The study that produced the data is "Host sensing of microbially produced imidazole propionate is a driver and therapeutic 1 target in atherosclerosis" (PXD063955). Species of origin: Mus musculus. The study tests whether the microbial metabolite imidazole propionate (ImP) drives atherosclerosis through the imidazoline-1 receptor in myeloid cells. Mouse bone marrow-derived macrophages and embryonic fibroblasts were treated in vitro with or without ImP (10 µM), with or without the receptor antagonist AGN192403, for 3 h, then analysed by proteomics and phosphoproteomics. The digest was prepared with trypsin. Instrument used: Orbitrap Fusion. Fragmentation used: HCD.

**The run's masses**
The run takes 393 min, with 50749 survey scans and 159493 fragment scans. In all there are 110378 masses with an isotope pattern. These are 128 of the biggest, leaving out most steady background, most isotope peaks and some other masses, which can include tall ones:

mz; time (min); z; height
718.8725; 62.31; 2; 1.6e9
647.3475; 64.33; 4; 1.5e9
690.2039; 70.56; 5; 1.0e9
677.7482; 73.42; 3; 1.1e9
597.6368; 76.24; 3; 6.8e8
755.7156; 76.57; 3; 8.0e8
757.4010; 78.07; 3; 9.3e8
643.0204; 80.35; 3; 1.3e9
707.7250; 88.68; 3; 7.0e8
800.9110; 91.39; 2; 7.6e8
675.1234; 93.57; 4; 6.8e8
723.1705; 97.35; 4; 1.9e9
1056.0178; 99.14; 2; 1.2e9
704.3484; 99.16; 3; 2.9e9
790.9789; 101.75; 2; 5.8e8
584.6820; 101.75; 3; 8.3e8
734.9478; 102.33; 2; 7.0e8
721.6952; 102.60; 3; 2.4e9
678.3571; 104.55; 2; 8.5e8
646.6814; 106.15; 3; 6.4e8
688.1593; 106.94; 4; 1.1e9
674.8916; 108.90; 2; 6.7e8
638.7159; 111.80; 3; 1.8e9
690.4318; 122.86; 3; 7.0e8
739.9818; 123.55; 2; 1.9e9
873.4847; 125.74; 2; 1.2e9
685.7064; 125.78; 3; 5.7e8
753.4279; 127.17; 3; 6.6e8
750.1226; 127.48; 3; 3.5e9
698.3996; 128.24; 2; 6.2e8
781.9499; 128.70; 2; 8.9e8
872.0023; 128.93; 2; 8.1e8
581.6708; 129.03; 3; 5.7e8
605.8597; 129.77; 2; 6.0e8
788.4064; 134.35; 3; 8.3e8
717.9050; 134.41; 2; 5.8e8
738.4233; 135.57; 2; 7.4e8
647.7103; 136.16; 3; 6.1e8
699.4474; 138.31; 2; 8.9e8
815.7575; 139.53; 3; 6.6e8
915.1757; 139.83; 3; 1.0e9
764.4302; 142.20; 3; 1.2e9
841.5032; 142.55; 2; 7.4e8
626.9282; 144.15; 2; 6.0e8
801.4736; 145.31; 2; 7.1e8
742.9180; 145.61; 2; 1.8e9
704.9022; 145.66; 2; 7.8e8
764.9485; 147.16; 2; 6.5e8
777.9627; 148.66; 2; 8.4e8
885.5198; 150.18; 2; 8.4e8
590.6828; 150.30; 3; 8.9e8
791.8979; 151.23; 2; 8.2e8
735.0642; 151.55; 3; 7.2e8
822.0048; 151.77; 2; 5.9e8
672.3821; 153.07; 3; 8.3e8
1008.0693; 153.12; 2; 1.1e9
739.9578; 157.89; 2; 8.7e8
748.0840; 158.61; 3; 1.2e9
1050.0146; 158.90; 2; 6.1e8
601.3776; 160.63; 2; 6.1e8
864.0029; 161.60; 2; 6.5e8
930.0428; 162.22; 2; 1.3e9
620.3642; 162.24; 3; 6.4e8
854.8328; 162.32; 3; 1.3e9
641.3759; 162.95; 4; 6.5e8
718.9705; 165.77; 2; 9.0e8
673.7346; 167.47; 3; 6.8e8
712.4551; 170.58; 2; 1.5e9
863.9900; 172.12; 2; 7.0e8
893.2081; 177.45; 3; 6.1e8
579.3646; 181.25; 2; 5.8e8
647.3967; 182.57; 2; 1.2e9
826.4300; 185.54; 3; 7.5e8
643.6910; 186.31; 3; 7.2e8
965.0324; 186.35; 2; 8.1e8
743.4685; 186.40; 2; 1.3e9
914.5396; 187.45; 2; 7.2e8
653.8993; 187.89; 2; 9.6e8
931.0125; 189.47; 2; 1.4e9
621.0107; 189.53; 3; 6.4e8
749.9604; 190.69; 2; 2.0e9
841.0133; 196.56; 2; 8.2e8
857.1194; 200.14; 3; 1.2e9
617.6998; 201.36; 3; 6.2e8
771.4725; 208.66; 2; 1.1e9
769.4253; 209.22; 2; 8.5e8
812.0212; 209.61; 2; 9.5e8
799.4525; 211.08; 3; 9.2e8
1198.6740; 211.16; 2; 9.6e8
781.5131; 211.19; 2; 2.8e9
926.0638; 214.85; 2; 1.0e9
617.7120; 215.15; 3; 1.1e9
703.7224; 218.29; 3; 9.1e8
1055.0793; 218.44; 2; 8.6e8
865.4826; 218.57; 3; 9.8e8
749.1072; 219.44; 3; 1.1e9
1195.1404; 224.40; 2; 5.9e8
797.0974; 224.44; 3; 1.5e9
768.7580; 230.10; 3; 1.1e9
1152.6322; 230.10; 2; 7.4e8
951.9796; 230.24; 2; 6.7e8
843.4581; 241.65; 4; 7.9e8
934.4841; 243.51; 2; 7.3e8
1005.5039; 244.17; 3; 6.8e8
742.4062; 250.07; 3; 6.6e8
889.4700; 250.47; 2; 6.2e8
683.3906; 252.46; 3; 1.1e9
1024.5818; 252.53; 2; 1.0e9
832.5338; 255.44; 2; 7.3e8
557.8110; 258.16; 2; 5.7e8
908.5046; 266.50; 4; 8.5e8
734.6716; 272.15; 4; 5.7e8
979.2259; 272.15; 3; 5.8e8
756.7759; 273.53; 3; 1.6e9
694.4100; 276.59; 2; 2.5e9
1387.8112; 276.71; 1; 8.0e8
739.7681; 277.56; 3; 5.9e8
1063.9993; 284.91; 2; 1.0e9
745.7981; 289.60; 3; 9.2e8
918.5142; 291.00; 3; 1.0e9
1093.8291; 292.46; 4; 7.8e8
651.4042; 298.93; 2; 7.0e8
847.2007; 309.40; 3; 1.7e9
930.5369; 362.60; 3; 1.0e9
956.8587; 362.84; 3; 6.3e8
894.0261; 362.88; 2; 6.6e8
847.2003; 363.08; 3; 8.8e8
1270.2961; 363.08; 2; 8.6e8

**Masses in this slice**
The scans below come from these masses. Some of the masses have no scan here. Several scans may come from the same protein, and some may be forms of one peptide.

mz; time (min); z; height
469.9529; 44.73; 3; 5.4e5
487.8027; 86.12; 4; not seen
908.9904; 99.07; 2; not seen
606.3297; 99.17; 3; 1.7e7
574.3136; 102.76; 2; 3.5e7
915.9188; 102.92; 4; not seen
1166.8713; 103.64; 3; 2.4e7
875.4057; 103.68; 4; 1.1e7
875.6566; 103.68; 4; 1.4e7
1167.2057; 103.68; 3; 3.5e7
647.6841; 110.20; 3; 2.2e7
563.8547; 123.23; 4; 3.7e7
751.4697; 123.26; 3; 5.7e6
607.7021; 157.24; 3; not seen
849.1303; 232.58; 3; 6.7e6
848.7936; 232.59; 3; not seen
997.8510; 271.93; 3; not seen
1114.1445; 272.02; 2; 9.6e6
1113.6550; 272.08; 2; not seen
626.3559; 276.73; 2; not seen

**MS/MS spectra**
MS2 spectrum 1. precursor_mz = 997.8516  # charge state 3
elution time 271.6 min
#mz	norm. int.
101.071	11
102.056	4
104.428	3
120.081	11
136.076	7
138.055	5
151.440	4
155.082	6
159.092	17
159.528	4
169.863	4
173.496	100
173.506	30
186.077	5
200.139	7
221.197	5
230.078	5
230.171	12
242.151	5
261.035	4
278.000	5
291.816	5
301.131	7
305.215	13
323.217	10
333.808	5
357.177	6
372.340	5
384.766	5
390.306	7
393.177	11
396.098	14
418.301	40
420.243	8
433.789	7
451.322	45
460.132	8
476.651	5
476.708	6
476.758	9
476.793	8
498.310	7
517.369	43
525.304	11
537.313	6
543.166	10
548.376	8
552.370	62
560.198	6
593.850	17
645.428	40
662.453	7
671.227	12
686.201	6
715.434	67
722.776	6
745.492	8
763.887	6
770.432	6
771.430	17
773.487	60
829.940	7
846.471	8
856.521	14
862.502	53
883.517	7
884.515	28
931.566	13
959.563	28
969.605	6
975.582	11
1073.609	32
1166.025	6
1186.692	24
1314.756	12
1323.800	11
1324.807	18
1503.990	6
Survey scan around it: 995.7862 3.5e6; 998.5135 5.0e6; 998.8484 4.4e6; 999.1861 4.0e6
Best hit: [TMTpro]-LVQQWNLQDNDDDQLFYTK[TMTpro] (secure, 99%)
Source protein: Procollagen-lysine,2-oxoglutarate 5-dioxygenase 2 (Plod2, Q9R0B9)
Annotated peaks: y1 = 451.32, y2 = 552.37, y3 = 715.43, y4 = 862.50, y5 = 975.58, b1 = 418.30, b2 = 517.37, b3 = 645.43, b4 = 773.49, b5 = 959.56, b6 = 1073.61, b7 = 1186.69, b8 = 1314.76, a1 = 390.31, a4 = 745.49, a5 = 931.57, int DN = 230.08, int LQ = 242.15, int WN = 301.13, int LQD = 357.18, int DNDD = 460.13, Imm-Q = 101.07, Imm-F = 120.08, Imm-Y = 136.08, Imm-W = 159.09, cleaved tag = 305.22

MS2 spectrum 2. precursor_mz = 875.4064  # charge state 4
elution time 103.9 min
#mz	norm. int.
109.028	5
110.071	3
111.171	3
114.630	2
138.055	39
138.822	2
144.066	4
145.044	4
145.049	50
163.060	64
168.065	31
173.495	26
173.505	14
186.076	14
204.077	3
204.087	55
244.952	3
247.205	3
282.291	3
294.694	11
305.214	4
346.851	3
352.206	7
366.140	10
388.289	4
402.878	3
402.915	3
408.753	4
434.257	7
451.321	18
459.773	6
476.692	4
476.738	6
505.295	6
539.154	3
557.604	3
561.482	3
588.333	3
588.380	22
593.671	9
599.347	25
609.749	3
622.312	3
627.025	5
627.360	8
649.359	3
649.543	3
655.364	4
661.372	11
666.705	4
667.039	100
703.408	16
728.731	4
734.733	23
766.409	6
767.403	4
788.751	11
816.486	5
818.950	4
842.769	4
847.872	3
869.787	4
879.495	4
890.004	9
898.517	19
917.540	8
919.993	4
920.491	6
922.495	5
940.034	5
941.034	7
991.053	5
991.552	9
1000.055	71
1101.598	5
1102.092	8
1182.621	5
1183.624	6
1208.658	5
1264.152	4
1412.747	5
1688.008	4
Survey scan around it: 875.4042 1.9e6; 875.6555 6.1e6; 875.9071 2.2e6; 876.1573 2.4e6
Best hit: [TMTpro]-EAFN[Glycan:HexNAc2Hex8]ITLDHK[TMTpro] (probable, 90%)
Source protein: Procollagen-lysine,2-oxoglutarate 5-dioxygenase 2 (Plod2, Q9R0B9)
Annotated peaks: y1 = 451.32, y2 = 588.38, y2++ = 294.69, y3 = 703.41, y3++ = 352.21, y4 = 816.49, y4++ = 408.75, y5 = 917.54, b1 = 434.26, b2 = 505.30, b4 = 766.41, b5 = 879.50, b8 = 1208.66, HexNAc fragment = 138.06, HexNAc fragment = 144.07, HexNAc-2H2O = 168.07, HexNAc-H2O = 186.08, HexNAc = 204.09, HexHexNAc = 366.14, Y0+++ = 599.35, Y1+++ = 667.04, Y2+++ = 734.73, Y3+++ = 788.75, Y4+++ = 842.77, Y0++ = 898.52, Y1++ = 1000.06, Y2++ = 1101.60, Y3++ = 1182.62, Imm-H = 110.07, cleaved tag = 305.21, Y2++ iso1 = 1102.09

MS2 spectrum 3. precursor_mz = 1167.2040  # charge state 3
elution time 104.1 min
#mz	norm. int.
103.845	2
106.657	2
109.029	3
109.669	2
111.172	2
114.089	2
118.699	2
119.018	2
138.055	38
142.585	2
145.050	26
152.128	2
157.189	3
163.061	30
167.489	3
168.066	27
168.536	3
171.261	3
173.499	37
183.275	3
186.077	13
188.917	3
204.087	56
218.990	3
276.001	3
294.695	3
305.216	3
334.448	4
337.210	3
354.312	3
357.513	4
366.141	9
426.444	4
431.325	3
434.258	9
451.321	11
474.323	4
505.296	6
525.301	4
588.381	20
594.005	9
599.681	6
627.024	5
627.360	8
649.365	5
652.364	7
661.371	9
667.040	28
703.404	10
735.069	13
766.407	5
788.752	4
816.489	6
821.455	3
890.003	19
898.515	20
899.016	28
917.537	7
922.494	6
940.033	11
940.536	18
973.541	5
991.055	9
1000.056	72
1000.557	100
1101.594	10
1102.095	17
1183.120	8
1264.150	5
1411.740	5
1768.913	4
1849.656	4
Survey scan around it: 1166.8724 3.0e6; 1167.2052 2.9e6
Best hit: [TMTpro]-EAFN[Glycan:HexNAc2Hex8]ITLDHK[TMTpro] at M+1 (probable, 90%)
Source protein: Procollagen-lysine,2-oxoglutarate 5-dioxygenase 2 (Plod2, Q9R0B9)
Annotated peaks: y1 = 451.32, y2 = 588.38, y2++ = 294.70, y3 = 703.40, y4 = 816.49, y5 = 917.54, b1 = 434.26, b2 = 505.30, b3 = 652.36, b4 = 766.41, HexNAc fragment = 138.06, HexNAc-2H2O = 168.07, HexNAc-H2O = 186.08, HexNAc = 204.09, HexHexNAc = 366.14, Y1+++ = 667.04, Y3+++ = 788.75, Y0++ = 898.52, Y1++ = 1000.06, Y2++ = 1101.59, cleaved tag = 305.22, Y0++ iso1 = 899.02, Y1++ iso1 = 1000.56, Y2++ iso1 = 1102.10

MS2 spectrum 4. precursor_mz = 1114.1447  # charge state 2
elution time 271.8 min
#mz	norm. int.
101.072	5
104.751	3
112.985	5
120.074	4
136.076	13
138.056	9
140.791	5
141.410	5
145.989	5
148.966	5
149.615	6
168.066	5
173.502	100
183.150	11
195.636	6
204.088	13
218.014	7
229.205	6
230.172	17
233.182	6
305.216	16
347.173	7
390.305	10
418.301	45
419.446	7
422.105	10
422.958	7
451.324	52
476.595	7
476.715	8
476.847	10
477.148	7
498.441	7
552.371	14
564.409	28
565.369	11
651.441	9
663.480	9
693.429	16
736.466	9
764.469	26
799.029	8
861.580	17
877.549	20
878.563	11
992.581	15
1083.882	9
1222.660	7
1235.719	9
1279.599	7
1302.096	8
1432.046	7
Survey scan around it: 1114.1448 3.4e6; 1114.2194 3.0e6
Best hit: [TMTpro]-IFQALN[Deamidated]GATDEVVLK[TMTpro] (probable, 90%)
Source protein: Procollagen-lysine,2-oxoglutarate 5-dioxygenase 2 (Plod2, Q9R0B9)
Annotated peaks: y1 = 451.32, y2 = 564.41, y3 = 663.48, y9 = 1235.72, b1 = 418.30, b2 = 565.37, b3 = 693.43, b4 = 764.47, b5 = 877.55, b6 = 992.58, a1 = 390.31, int FQA = 347.17, Imm-Q = 101.07, cleaved tag = 305.22

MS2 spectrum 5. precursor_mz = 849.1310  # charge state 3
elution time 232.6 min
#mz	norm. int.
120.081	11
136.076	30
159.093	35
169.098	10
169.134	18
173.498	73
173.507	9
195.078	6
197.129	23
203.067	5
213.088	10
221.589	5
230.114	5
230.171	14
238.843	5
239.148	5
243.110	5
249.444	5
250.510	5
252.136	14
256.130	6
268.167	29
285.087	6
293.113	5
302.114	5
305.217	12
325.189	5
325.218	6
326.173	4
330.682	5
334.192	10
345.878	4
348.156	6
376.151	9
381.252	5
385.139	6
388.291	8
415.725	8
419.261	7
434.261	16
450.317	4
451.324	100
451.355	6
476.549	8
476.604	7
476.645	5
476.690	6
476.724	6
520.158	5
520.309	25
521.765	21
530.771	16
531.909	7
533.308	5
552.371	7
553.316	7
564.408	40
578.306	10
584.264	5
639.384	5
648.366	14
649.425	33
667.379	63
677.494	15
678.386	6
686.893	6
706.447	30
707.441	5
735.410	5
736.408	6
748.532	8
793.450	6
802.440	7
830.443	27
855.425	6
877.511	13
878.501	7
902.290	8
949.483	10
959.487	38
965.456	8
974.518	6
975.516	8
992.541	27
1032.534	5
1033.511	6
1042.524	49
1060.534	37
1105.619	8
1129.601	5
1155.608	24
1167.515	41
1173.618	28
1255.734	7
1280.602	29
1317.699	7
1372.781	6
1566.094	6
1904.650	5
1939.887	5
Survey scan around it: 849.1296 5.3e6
Best hit: [TMTpro]-NTFYETLPVAIN[Deamidated]GNGPTK[TMTpro] (favoured, 65%) / [TMTpro]-NTFYETLPVAINGN[Deamidated]GPTK[TMTpro] (outside chance, 35%)
Source protein: Procollagen-lysine,2-oxoglutarate 5-dioxygenase 2 (Plod2, Q9R0B9)
Annotated peaks under the best match: y1 = 451.32, y2 = 552.37, y3 = 649.43, y3++ = 325.22, y4 = 706.45, y6 = 877.51, y7 = 992.54, y8 = 1105.62, y8++ = 553.32, y11 = 1372.78, y11++ = 686.89, b1 = 419.26, b2 = 520.31, b3 = 667.38, b4 = 830.44, b5 = 959.49, b6 = 1060.53, b7 = 1173.62, y7-NH3 = 975.52, y11-NH3++ = 678.39, b6-H2O = 1042.52, b7-H2O = 1155.61, a3 = 639.38, a6 = 1032.53, int PV-CO = 169.13, int PV = 197.13, int GPT = 256.13, int PVA = 268.17, int YE = 293.11, int LPVA = 381.25, Imm-F = 120.08, Imm-Y = 136.08, cleaved tag = 305.22

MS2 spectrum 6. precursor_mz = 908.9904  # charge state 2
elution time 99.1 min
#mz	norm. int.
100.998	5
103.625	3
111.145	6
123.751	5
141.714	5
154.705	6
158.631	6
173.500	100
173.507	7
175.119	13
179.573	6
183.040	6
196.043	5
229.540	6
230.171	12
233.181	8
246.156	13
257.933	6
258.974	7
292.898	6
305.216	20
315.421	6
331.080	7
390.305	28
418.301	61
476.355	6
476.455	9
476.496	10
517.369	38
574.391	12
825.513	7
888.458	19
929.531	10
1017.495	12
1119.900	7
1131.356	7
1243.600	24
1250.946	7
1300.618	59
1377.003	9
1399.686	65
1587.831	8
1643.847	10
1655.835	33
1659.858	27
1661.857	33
Best hit: [TMTpro]-IVGPEENLSQAEAR (secure, 99%)
Source protein: Procollagen-lysine,2-oxoglutarate 5-dioxygenase 2 (Plod2, Q9R0B9)
Annotated peaks: y1 = 175.12, y2 = 246.16, y8 = 888.46, y9 = 1017.50, y11 = 1243.60, y12 = 1300.62, y13 = 1399.69, b1 = 418.30, b2 = 517.37, b3 = 574.39, b6 = 929.53, a1 = 390.31, cleaved tag = 305.22

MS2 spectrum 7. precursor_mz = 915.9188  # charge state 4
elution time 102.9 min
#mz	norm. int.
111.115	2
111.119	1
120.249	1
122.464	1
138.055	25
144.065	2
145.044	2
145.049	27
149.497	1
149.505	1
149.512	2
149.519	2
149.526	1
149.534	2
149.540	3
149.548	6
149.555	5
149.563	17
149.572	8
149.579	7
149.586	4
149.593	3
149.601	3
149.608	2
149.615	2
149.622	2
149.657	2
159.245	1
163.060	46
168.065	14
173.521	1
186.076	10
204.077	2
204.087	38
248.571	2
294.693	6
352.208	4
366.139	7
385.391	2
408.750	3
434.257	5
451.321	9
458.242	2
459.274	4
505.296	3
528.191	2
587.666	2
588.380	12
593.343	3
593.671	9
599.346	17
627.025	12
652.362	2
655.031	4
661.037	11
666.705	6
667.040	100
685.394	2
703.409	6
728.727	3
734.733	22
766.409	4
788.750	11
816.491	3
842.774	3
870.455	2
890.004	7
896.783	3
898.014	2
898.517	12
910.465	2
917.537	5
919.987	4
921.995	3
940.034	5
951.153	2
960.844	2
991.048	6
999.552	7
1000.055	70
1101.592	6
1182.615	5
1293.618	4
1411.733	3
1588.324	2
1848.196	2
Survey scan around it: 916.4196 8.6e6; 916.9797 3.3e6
Best hit: [TMTpro]-EAFN[Glycan:HexNAc2Hex9]ITLDHK[TMTpro] (probable, 90%)
Source protein: Procollagen-lysine,2-oxoglutarate 5-dioxygenase 2 (Plod2, Q9R0B9)
Annotated peaks: y1 = 451.32, y2 = 588.38, y2++ = 294.69, y3 = 703.41, y3++ = 352.21, y4 = 816.49, y4++ = 408.75, y5 = 917.54, y5++ = 459.27, b1 = 434.26, b2 = 505.30, b3 = 652.36, b4 = 766.41, y3-H2O = 685.39, HexNAc fragment = 138.06, HexNAc fragment = 144.07, HexNAc-2H2O = 168.07, HexNAc-H2O = 186.08, HexNAc = 204.09, HexHexNAc = 366.14, Hex2HexNAc = 528.19, Y0+++ = 599.35, Y1+++ = 667.04, Y2+++ = 734.73, Y3+++ = 788.75, Y4+++ = 842.77, Y5+++ = 896.78, Y0++ = 898.52, Y1++ = 1000.06, Y2++ = 1101.59, Y3++ = 1182.62

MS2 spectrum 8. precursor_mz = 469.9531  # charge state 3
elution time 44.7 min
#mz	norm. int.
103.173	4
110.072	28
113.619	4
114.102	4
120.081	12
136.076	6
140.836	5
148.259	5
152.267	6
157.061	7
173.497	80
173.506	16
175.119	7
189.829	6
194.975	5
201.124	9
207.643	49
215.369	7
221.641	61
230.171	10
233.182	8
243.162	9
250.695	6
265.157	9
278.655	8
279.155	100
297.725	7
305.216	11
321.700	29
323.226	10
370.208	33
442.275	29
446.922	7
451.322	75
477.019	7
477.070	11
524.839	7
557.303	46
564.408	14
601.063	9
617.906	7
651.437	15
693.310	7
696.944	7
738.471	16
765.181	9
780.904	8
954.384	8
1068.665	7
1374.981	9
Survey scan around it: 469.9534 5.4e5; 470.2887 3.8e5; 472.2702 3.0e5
Best hit: [TMTpro]-HDISSIK[TMTpro] (secure, 99%)
Source protein: Procollagen-lysine,2-oxoglutarate 5-dioxygenase 2 (Plod2, Q9R0B9)
Annotated peaks: y1 = 451.32, y2 = 564.41, y3 = 651.44, y4 = 738.47, b1 = 442.28, b1++ = 221.64, b2 = 557.30, b2++ = 279.16, b4-H2O++ = 370.21, int IS = 201.12, Imm-H = 110.07, cleaved tag = 305.22

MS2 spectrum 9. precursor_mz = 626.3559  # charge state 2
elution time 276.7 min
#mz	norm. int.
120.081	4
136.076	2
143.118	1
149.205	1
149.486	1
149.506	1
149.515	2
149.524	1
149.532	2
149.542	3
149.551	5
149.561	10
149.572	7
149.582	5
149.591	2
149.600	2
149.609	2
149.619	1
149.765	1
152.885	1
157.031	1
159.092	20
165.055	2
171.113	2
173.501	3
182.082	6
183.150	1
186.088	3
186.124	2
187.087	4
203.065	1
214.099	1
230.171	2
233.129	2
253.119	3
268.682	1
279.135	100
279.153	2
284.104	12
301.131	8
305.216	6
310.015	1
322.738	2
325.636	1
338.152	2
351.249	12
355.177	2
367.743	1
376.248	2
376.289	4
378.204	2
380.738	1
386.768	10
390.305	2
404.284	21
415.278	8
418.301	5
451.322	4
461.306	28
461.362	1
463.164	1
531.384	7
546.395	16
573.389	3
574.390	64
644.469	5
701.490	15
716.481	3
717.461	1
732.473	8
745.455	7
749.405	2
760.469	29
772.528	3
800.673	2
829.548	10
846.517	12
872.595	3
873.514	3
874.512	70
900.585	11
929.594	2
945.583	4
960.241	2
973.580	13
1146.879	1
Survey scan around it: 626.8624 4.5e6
Best hit: [TMTpro]-VGIWNVPY (secure, 99%)
Source protein: Procollagen-lysine,2-oxoglutarate 5-dioxygenase 2 (Plod2, Q9R0B9)
Annotated peaks: y1 = 182.08, y2 = 279.14, y3 = 378.20, b1 = 404.28, b2 = 461.31, b3 = 574.39, b4 = 760.47, b5 = 874.51, b6 = 973.58, a1 = 376.29, a3 = 546.40, a4 = 732.47, a5 = 846.52, a6 = 945.58, int GI-CO = 143.12, int GI = 171.11, int WN = 301.13, Imm-Y = 136.08, Imm-W = 159.09, cleaved tag = 305.22

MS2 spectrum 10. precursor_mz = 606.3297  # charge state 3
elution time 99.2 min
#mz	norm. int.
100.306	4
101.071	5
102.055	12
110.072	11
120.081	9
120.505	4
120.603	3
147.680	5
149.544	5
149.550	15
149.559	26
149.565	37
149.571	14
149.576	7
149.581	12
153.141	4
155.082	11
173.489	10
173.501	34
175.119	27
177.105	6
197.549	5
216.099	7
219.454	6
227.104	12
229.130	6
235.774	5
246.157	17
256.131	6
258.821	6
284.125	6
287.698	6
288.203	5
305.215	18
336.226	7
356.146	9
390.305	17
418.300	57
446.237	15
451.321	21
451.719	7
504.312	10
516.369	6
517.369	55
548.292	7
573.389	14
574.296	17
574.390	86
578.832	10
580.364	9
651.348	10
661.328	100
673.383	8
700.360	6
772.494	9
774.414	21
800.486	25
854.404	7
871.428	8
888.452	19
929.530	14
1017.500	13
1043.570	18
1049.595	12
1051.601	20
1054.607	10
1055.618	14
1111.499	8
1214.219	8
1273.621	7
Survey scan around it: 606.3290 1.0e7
The same neutral mass as scan 6, at another charge and at about the same time. Shared peaks include scan 6's b1, b2, b3, b6, y1, y2, y8 and y9.
Best hit: [TMTpro]-IVGPEENLSQAEAR (secure, 99%)
Source protein: Procollagen-lysine,2-oxoglutarate 5-dioxygenase 2 (Plod2, Q9R0B9)
Annotated peaks: y1 = 175.12, y2 = 246.16, y4 = 446.24, y5 = 574.30, y6 = 661.33, y7 = 774.41, y8 = 888.45, y9 = 1017.50, b1 = 418.30, b2 = 517.37, b3 = 574.39, b5 = 800.49, b6 = 929.53, b7 = 1043.57, y2-NH3 = 229.13, y8-NH3 = 871.43, a1 = 390.31, a5 = 772.49, int GP = 155.08, int SQ = 216.10, int PE = 227.10, int GPE = 284.13, int PEE = 356.15, Imm-Q = 101.07, Imm-E = 102.06, cleaved tag = 305.22

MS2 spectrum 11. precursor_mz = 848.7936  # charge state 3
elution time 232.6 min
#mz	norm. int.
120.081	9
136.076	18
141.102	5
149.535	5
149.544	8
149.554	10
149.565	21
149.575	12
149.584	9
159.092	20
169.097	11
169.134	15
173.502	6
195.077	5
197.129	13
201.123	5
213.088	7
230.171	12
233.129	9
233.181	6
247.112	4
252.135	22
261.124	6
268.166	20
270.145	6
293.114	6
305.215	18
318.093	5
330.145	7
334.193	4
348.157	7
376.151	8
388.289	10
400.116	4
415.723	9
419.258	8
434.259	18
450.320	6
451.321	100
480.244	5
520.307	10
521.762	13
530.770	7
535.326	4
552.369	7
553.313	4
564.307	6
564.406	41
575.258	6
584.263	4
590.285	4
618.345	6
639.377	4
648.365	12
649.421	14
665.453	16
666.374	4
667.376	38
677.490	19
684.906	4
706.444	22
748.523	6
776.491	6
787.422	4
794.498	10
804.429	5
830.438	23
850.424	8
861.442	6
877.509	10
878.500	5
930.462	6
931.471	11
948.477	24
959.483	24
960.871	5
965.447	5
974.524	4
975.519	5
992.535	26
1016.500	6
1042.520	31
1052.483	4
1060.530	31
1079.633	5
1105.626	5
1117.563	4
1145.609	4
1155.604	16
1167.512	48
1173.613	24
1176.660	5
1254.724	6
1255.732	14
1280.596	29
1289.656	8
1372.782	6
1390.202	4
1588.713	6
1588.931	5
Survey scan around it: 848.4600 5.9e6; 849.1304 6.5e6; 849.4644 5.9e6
Best hit: [TMTpro]-NTFYETLPVAINGNGPTK[TMTpro] (probable, 90%)
Source protein: Procollagen-lysine,2-oxoglutarate 5-dioxygenase 2 (Plod2, Q9R0B9)
Annotated peaks: y1 = 451.32, y2 = 552.37, y3 = 649.42, y4 = 706.44, y6 = 877.51, b1 = 419.26, b2 = 520.31, b3 = 667.38, b4 = 830.44, b5 = 959.48, b6 = 1060.53, b7 = 1173.61, y7-NH3 = 974.52, b6-H2O = 1042.52, b7-H2O = 1155.60, a3 = 639.38, int PVA = 268.17, Imm-F = 120.08, Imm-Y = 136.08, cleaved tag = 305.22

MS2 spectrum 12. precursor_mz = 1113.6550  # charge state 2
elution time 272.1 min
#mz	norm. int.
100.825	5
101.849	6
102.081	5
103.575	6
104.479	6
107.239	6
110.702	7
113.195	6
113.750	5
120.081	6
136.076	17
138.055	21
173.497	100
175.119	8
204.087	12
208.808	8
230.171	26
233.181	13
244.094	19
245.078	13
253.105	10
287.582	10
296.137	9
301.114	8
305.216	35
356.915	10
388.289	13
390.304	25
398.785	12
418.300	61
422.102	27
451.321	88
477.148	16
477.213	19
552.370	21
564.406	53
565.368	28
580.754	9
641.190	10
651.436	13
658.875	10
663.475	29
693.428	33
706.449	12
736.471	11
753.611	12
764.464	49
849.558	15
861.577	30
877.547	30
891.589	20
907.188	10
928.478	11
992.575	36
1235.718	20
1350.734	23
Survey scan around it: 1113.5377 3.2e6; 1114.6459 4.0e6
Compared with scan 4, this peptide measures about 0.98 Da lighter. Recurring here: scan 4's b2, b3, b4, b5, y1, y2, y3 and y9.
Best hit: [TMTpro]-IFQALNGATDEVVLK[TMTpro] (secure, 99%)
Source protein: Procollagen-lysine,2-oxoglutarate 5-dioxygenase 2 (Plod2, Q9R0B9)
Annotated peaks: y1 = 451.32, y2 = 564.41, y3 = 663.48, y5 = 891.59, y9 = 1235.72, b1 = 418.30, b2 = 565.37, b3 = 693.43, b4 = 764.46, b5 = 877.55, a1 = 390.30, a4 = 736.47, a5 = 849.56, Imm-F = 120.08, cleaved tag = 305.22

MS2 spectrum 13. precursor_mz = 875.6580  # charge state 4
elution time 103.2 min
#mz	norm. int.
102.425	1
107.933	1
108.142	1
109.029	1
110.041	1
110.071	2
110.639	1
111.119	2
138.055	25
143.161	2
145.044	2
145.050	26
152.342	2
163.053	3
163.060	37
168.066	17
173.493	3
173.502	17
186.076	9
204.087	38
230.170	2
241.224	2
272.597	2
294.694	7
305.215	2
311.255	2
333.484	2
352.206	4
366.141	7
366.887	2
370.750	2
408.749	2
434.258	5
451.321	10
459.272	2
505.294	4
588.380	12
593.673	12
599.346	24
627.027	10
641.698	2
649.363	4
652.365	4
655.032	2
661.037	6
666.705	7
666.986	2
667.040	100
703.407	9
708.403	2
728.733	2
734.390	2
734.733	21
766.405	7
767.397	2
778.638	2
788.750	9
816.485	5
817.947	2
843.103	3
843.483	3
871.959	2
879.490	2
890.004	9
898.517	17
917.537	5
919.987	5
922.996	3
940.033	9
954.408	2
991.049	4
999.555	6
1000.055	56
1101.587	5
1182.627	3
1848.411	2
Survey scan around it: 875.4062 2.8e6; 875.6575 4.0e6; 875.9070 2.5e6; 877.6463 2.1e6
Best hit: [TMTpro]-EAFN[Glycan:HexNAc2Hex8]ITLDHK[TMTpro] at M+1 (probable, 90%)
Source protein: Procollagen-lysine,2-oxoglutarate 5-dioxygenase 2 (Plod2, Q9R0B9)
Annotated peaks: y1 = 451.32, y2 = 588.38, y2++ = 294.69, y3 = 703.41, y3++ = 352.21, y4 = 816.49, y4++ = 408.75, y5 = 917.54, y5++ = 459.27, b1 = 434.26, b2 = 505.29, b3 = 652.37, b4 = 766.41, b5 = 879.49, HexNAc fragment = 138.06, HexNAc-2H2O = 168.07, HexNAc-H2O = 186.08, HexNAc = 204.09, HexHexNAc = 366.14, Y0+++ = 599.35, Y1+++ = 667.04, Y2+++ = 734.73, Y3+++ = 788.75, Y0++ = 898.52, Y1++ = 1000.06, Y2++ = 1101.59, Y3++ = 1182.63, Imm-H = 110.07, cleaved tag = 305.22

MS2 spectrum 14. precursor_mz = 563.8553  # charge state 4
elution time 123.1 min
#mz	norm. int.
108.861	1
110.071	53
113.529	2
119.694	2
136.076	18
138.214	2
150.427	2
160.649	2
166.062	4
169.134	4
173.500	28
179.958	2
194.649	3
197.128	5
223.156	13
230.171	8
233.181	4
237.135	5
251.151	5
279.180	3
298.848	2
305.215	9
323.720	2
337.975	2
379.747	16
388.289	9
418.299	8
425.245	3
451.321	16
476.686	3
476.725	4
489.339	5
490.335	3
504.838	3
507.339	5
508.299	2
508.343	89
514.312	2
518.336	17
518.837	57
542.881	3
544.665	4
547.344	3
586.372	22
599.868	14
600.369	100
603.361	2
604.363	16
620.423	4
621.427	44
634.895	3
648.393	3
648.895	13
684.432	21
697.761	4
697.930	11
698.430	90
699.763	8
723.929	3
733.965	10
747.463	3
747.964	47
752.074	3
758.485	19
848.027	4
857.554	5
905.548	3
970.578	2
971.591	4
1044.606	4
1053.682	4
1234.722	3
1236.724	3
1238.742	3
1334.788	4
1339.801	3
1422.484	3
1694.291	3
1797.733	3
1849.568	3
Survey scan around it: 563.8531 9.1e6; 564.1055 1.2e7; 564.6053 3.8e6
Best hit: [TMTpro]-LADK[TMTpro]YPVVHIGK[TMTpro] (secure, 99%)
Source protein: Procollagen-lysine,2-oxoglutarate 5-dioxygenase 2 (Plod2, Q9R0B9)
Annotated peaks: y1 = 451.32, y2 = 508.34, y3 = 621.43, y4 = 758.49, y4++ = 379.75, y5 = 857.55, y7 = 1053.68, b1 = 418.30, b2 = 489.34, b3 = 604.36, b4++ = 518.84, b5++ = 600.37, b6++ = 648.90, b7++ = 698.43, b8++ = 747.96, b9+++ = 544.67, y2-H2O = 490.34, int PV-CO = 169.13, int PV = 197.13, int HI-CO = 223.16, int VH = 237.14, int HI = 251.15, int PVVHIG = 603.36, Imm-H = 110.07, Imm-Y = 136.08, cleaved tag = 305.22

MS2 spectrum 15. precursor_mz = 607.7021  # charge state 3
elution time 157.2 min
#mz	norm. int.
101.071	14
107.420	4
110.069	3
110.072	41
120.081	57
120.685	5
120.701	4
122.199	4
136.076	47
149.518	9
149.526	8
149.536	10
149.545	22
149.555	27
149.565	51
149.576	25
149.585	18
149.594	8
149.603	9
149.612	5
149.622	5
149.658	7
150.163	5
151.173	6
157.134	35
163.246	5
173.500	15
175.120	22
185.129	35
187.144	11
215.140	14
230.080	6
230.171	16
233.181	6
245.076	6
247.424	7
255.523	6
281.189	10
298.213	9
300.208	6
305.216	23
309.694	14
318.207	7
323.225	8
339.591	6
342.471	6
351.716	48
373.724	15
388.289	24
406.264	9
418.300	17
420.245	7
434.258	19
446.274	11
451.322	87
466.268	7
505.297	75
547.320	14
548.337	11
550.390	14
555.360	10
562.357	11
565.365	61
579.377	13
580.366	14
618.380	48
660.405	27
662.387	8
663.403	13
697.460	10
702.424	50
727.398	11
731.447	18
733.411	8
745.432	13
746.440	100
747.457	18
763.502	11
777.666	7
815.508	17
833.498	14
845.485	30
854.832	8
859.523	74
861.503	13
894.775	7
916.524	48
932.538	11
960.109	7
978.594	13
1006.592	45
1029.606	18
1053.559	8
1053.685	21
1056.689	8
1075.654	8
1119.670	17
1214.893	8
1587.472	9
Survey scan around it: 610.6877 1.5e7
Best hit: [TMTpro]-EALQLFIHNK[TMTpro] (secure, 99%)
Source protein: Procollagen-lysine,2-oxoglutarate 5-dioxygenase 2 (Plod2, Q9R0B9)
Annotated peaks: y1 = 451.32, y2 = 565.37, y3 = 702.42, y3++ = 351.72, y4 = 815.51, y6 = 1075.65, b1 = 434.26, b2 = 505.30, b3 = 618.38, b4 = 746.44, b5 = 859.52, b6 = 1006.59, b7 = 1119.67, y2-NH3 = 548.34, a1 = 406.26, a6 = 978.59, int AL-CO = 157.13, int AL = 185.13, Imm-Q = 101.07, Imm-H = 110.07, Imm-F = 120.08, cleaved tag = 305.22

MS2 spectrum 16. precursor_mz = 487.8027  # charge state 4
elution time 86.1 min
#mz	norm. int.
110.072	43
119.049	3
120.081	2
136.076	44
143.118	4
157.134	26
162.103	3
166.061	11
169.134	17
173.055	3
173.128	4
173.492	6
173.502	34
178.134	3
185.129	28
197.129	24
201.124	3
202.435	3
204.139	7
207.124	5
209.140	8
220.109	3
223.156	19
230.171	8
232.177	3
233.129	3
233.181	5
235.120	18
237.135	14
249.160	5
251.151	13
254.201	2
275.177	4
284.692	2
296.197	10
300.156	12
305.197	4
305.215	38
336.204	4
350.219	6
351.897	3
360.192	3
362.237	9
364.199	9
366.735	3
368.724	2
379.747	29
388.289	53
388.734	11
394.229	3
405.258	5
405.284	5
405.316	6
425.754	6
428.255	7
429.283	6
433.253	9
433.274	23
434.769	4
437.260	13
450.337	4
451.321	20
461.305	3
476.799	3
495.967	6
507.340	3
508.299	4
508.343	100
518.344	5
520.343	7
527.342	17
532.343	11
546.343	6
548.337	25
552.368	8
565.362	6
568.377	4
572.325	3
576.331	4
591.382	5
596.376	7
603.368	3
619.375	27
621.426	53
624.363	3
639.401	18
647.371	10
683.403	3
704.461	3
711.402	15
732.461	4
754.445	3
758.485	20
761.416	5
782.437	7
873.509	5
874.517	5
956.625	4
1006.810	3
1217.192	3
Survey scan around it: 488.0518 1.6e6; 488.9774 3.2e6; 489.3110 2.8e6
Relative to scan 14, this peptide measures about 304.21 Da lighter. Shared peaks include scan 14's y1, y2, y3, y4 and y4++. Moved by the same mass, divided by the ion's charge: scan 14's b2 to 185.13, b3 to 300.16, b4++ to 366.74.
Best hit: LADK[TMTpro]YPVVHIGK[TMTpro] (secure, 99%)
Source protein: Procollagen-lysine,2-oxoglutarate 5-dioxygenase 2 (Plod2, Q9R0B9)
Annotated peaks: y1 = 451.32, y2 = 508.34, y3 = 621.43, y4 = 758.49, y4++ = 379.75, y5++ = 429.28, y6 = 956.63, y7++ = 527.34, y7+++ = 351.90, b2 = 185.13, b3 = 300.16, b4 = 732.46, b4++ = 366.74, a2 = 157.13, a4 = 704.46, int PVV = 296.20, int VVH = 336.20, int VHI = 350.22, int YPV = 360.19, int PVVHI = 546.34, int ADK[TMTpro] = 619.38, int DK[TMTpro]Y = 711.40, int ADK[TMTpro]Y = 782.44, Imm-H = 110.07, Imm-Y = 136.08, cleaved tag = 305.22

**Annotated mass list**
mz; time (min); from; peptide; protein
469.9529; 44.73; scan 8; [TMTpro]-HDISSIK[TMTpro]; Plod2
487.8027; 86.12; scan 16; LADK[TMTpro]YPVVHIGK[TMTpro]; Plod2
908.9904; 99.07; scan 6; [TMTpro]-IVGPEENLSQAEAR; Plod2
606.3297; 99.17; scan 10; [TMTpro]-IVGPEENLSQAEAR; Plod2
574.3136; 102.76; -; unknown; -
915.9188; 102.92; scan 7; [TMTpro]-EAFN[Glycan:HexNAc2Hex9]ITLDHK[TMTpro]; Plod2
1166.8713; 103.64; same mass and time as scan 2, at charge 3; [TMTpro]-EAFN[Glycan:HexNAc2Hex8]ITLDHK[TMTpro]; Plod2
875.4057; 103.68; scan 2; [TMTpro]-EAFN[Glycan:HexNAc2Hex8]ITLDHK[TMTpro]; Plod2
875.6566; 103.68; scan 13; [TMTpro]-EAFN[Glycan:HexNAc2Hex8]ITLDHK[TMTpro] at M+1; Plod2
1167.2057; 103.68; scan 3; [TMTpro]-EAFN[Glycan:HexNAc2Hex8]ITLDHK[TMTpro] at M+1; Plod2
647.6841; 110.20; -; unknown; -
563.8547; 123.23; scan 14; [TMTpro]-LADK[TMTpro]YPVVHIGK[TMTpro]; Plod2
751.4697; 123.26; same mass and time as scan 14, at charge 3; [TMTpro]-LADK[TMTpro]YPVVHIGK[TMTpro]; Plod2
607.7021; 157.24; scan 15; [TMTpro]-EALQLFIHNK[TMTpro]; Plod2
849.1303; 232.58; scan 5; [TMTpro]-NTFYETLPVAIN[Deamidated]GNGPTK[TMTpro] (site uncertain); Plod2
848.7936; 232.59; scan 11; [TMTpro]-NTFYETLPVAINGNGPTK[TMTpro]; Plod2
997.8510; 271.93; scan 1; [TMTpro]-LVQQWNLQDNDDDQLFYTK[TMTpro]; Plod2
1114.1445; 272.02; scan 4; [TMTpro]-IFQALN[Deamidated]GATDEVVLK[TMTpro]; Plod2
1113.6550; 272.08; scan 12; [TMTpro]-IFQALNGATDEVVLK[TMTpro]; Plod2
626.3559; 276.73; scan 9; [TMTpro]-VGIWNVPY; Plod2

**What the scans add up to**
- Scans 1, 2, 3, 4, 5, 6, 7, 8, 9, 10, 11, 12, 13, 14, 15 and 16: 9 peptides of Procollagen-lysine,2-oxoglutarate 5-dioxygenase 2 (Plod2, Q9R0B9). These scans cover residues 150-161, 179-197, 206-215, 218-232, 242-259, 326-335, 352-372 and 453-460 of its 737 residues.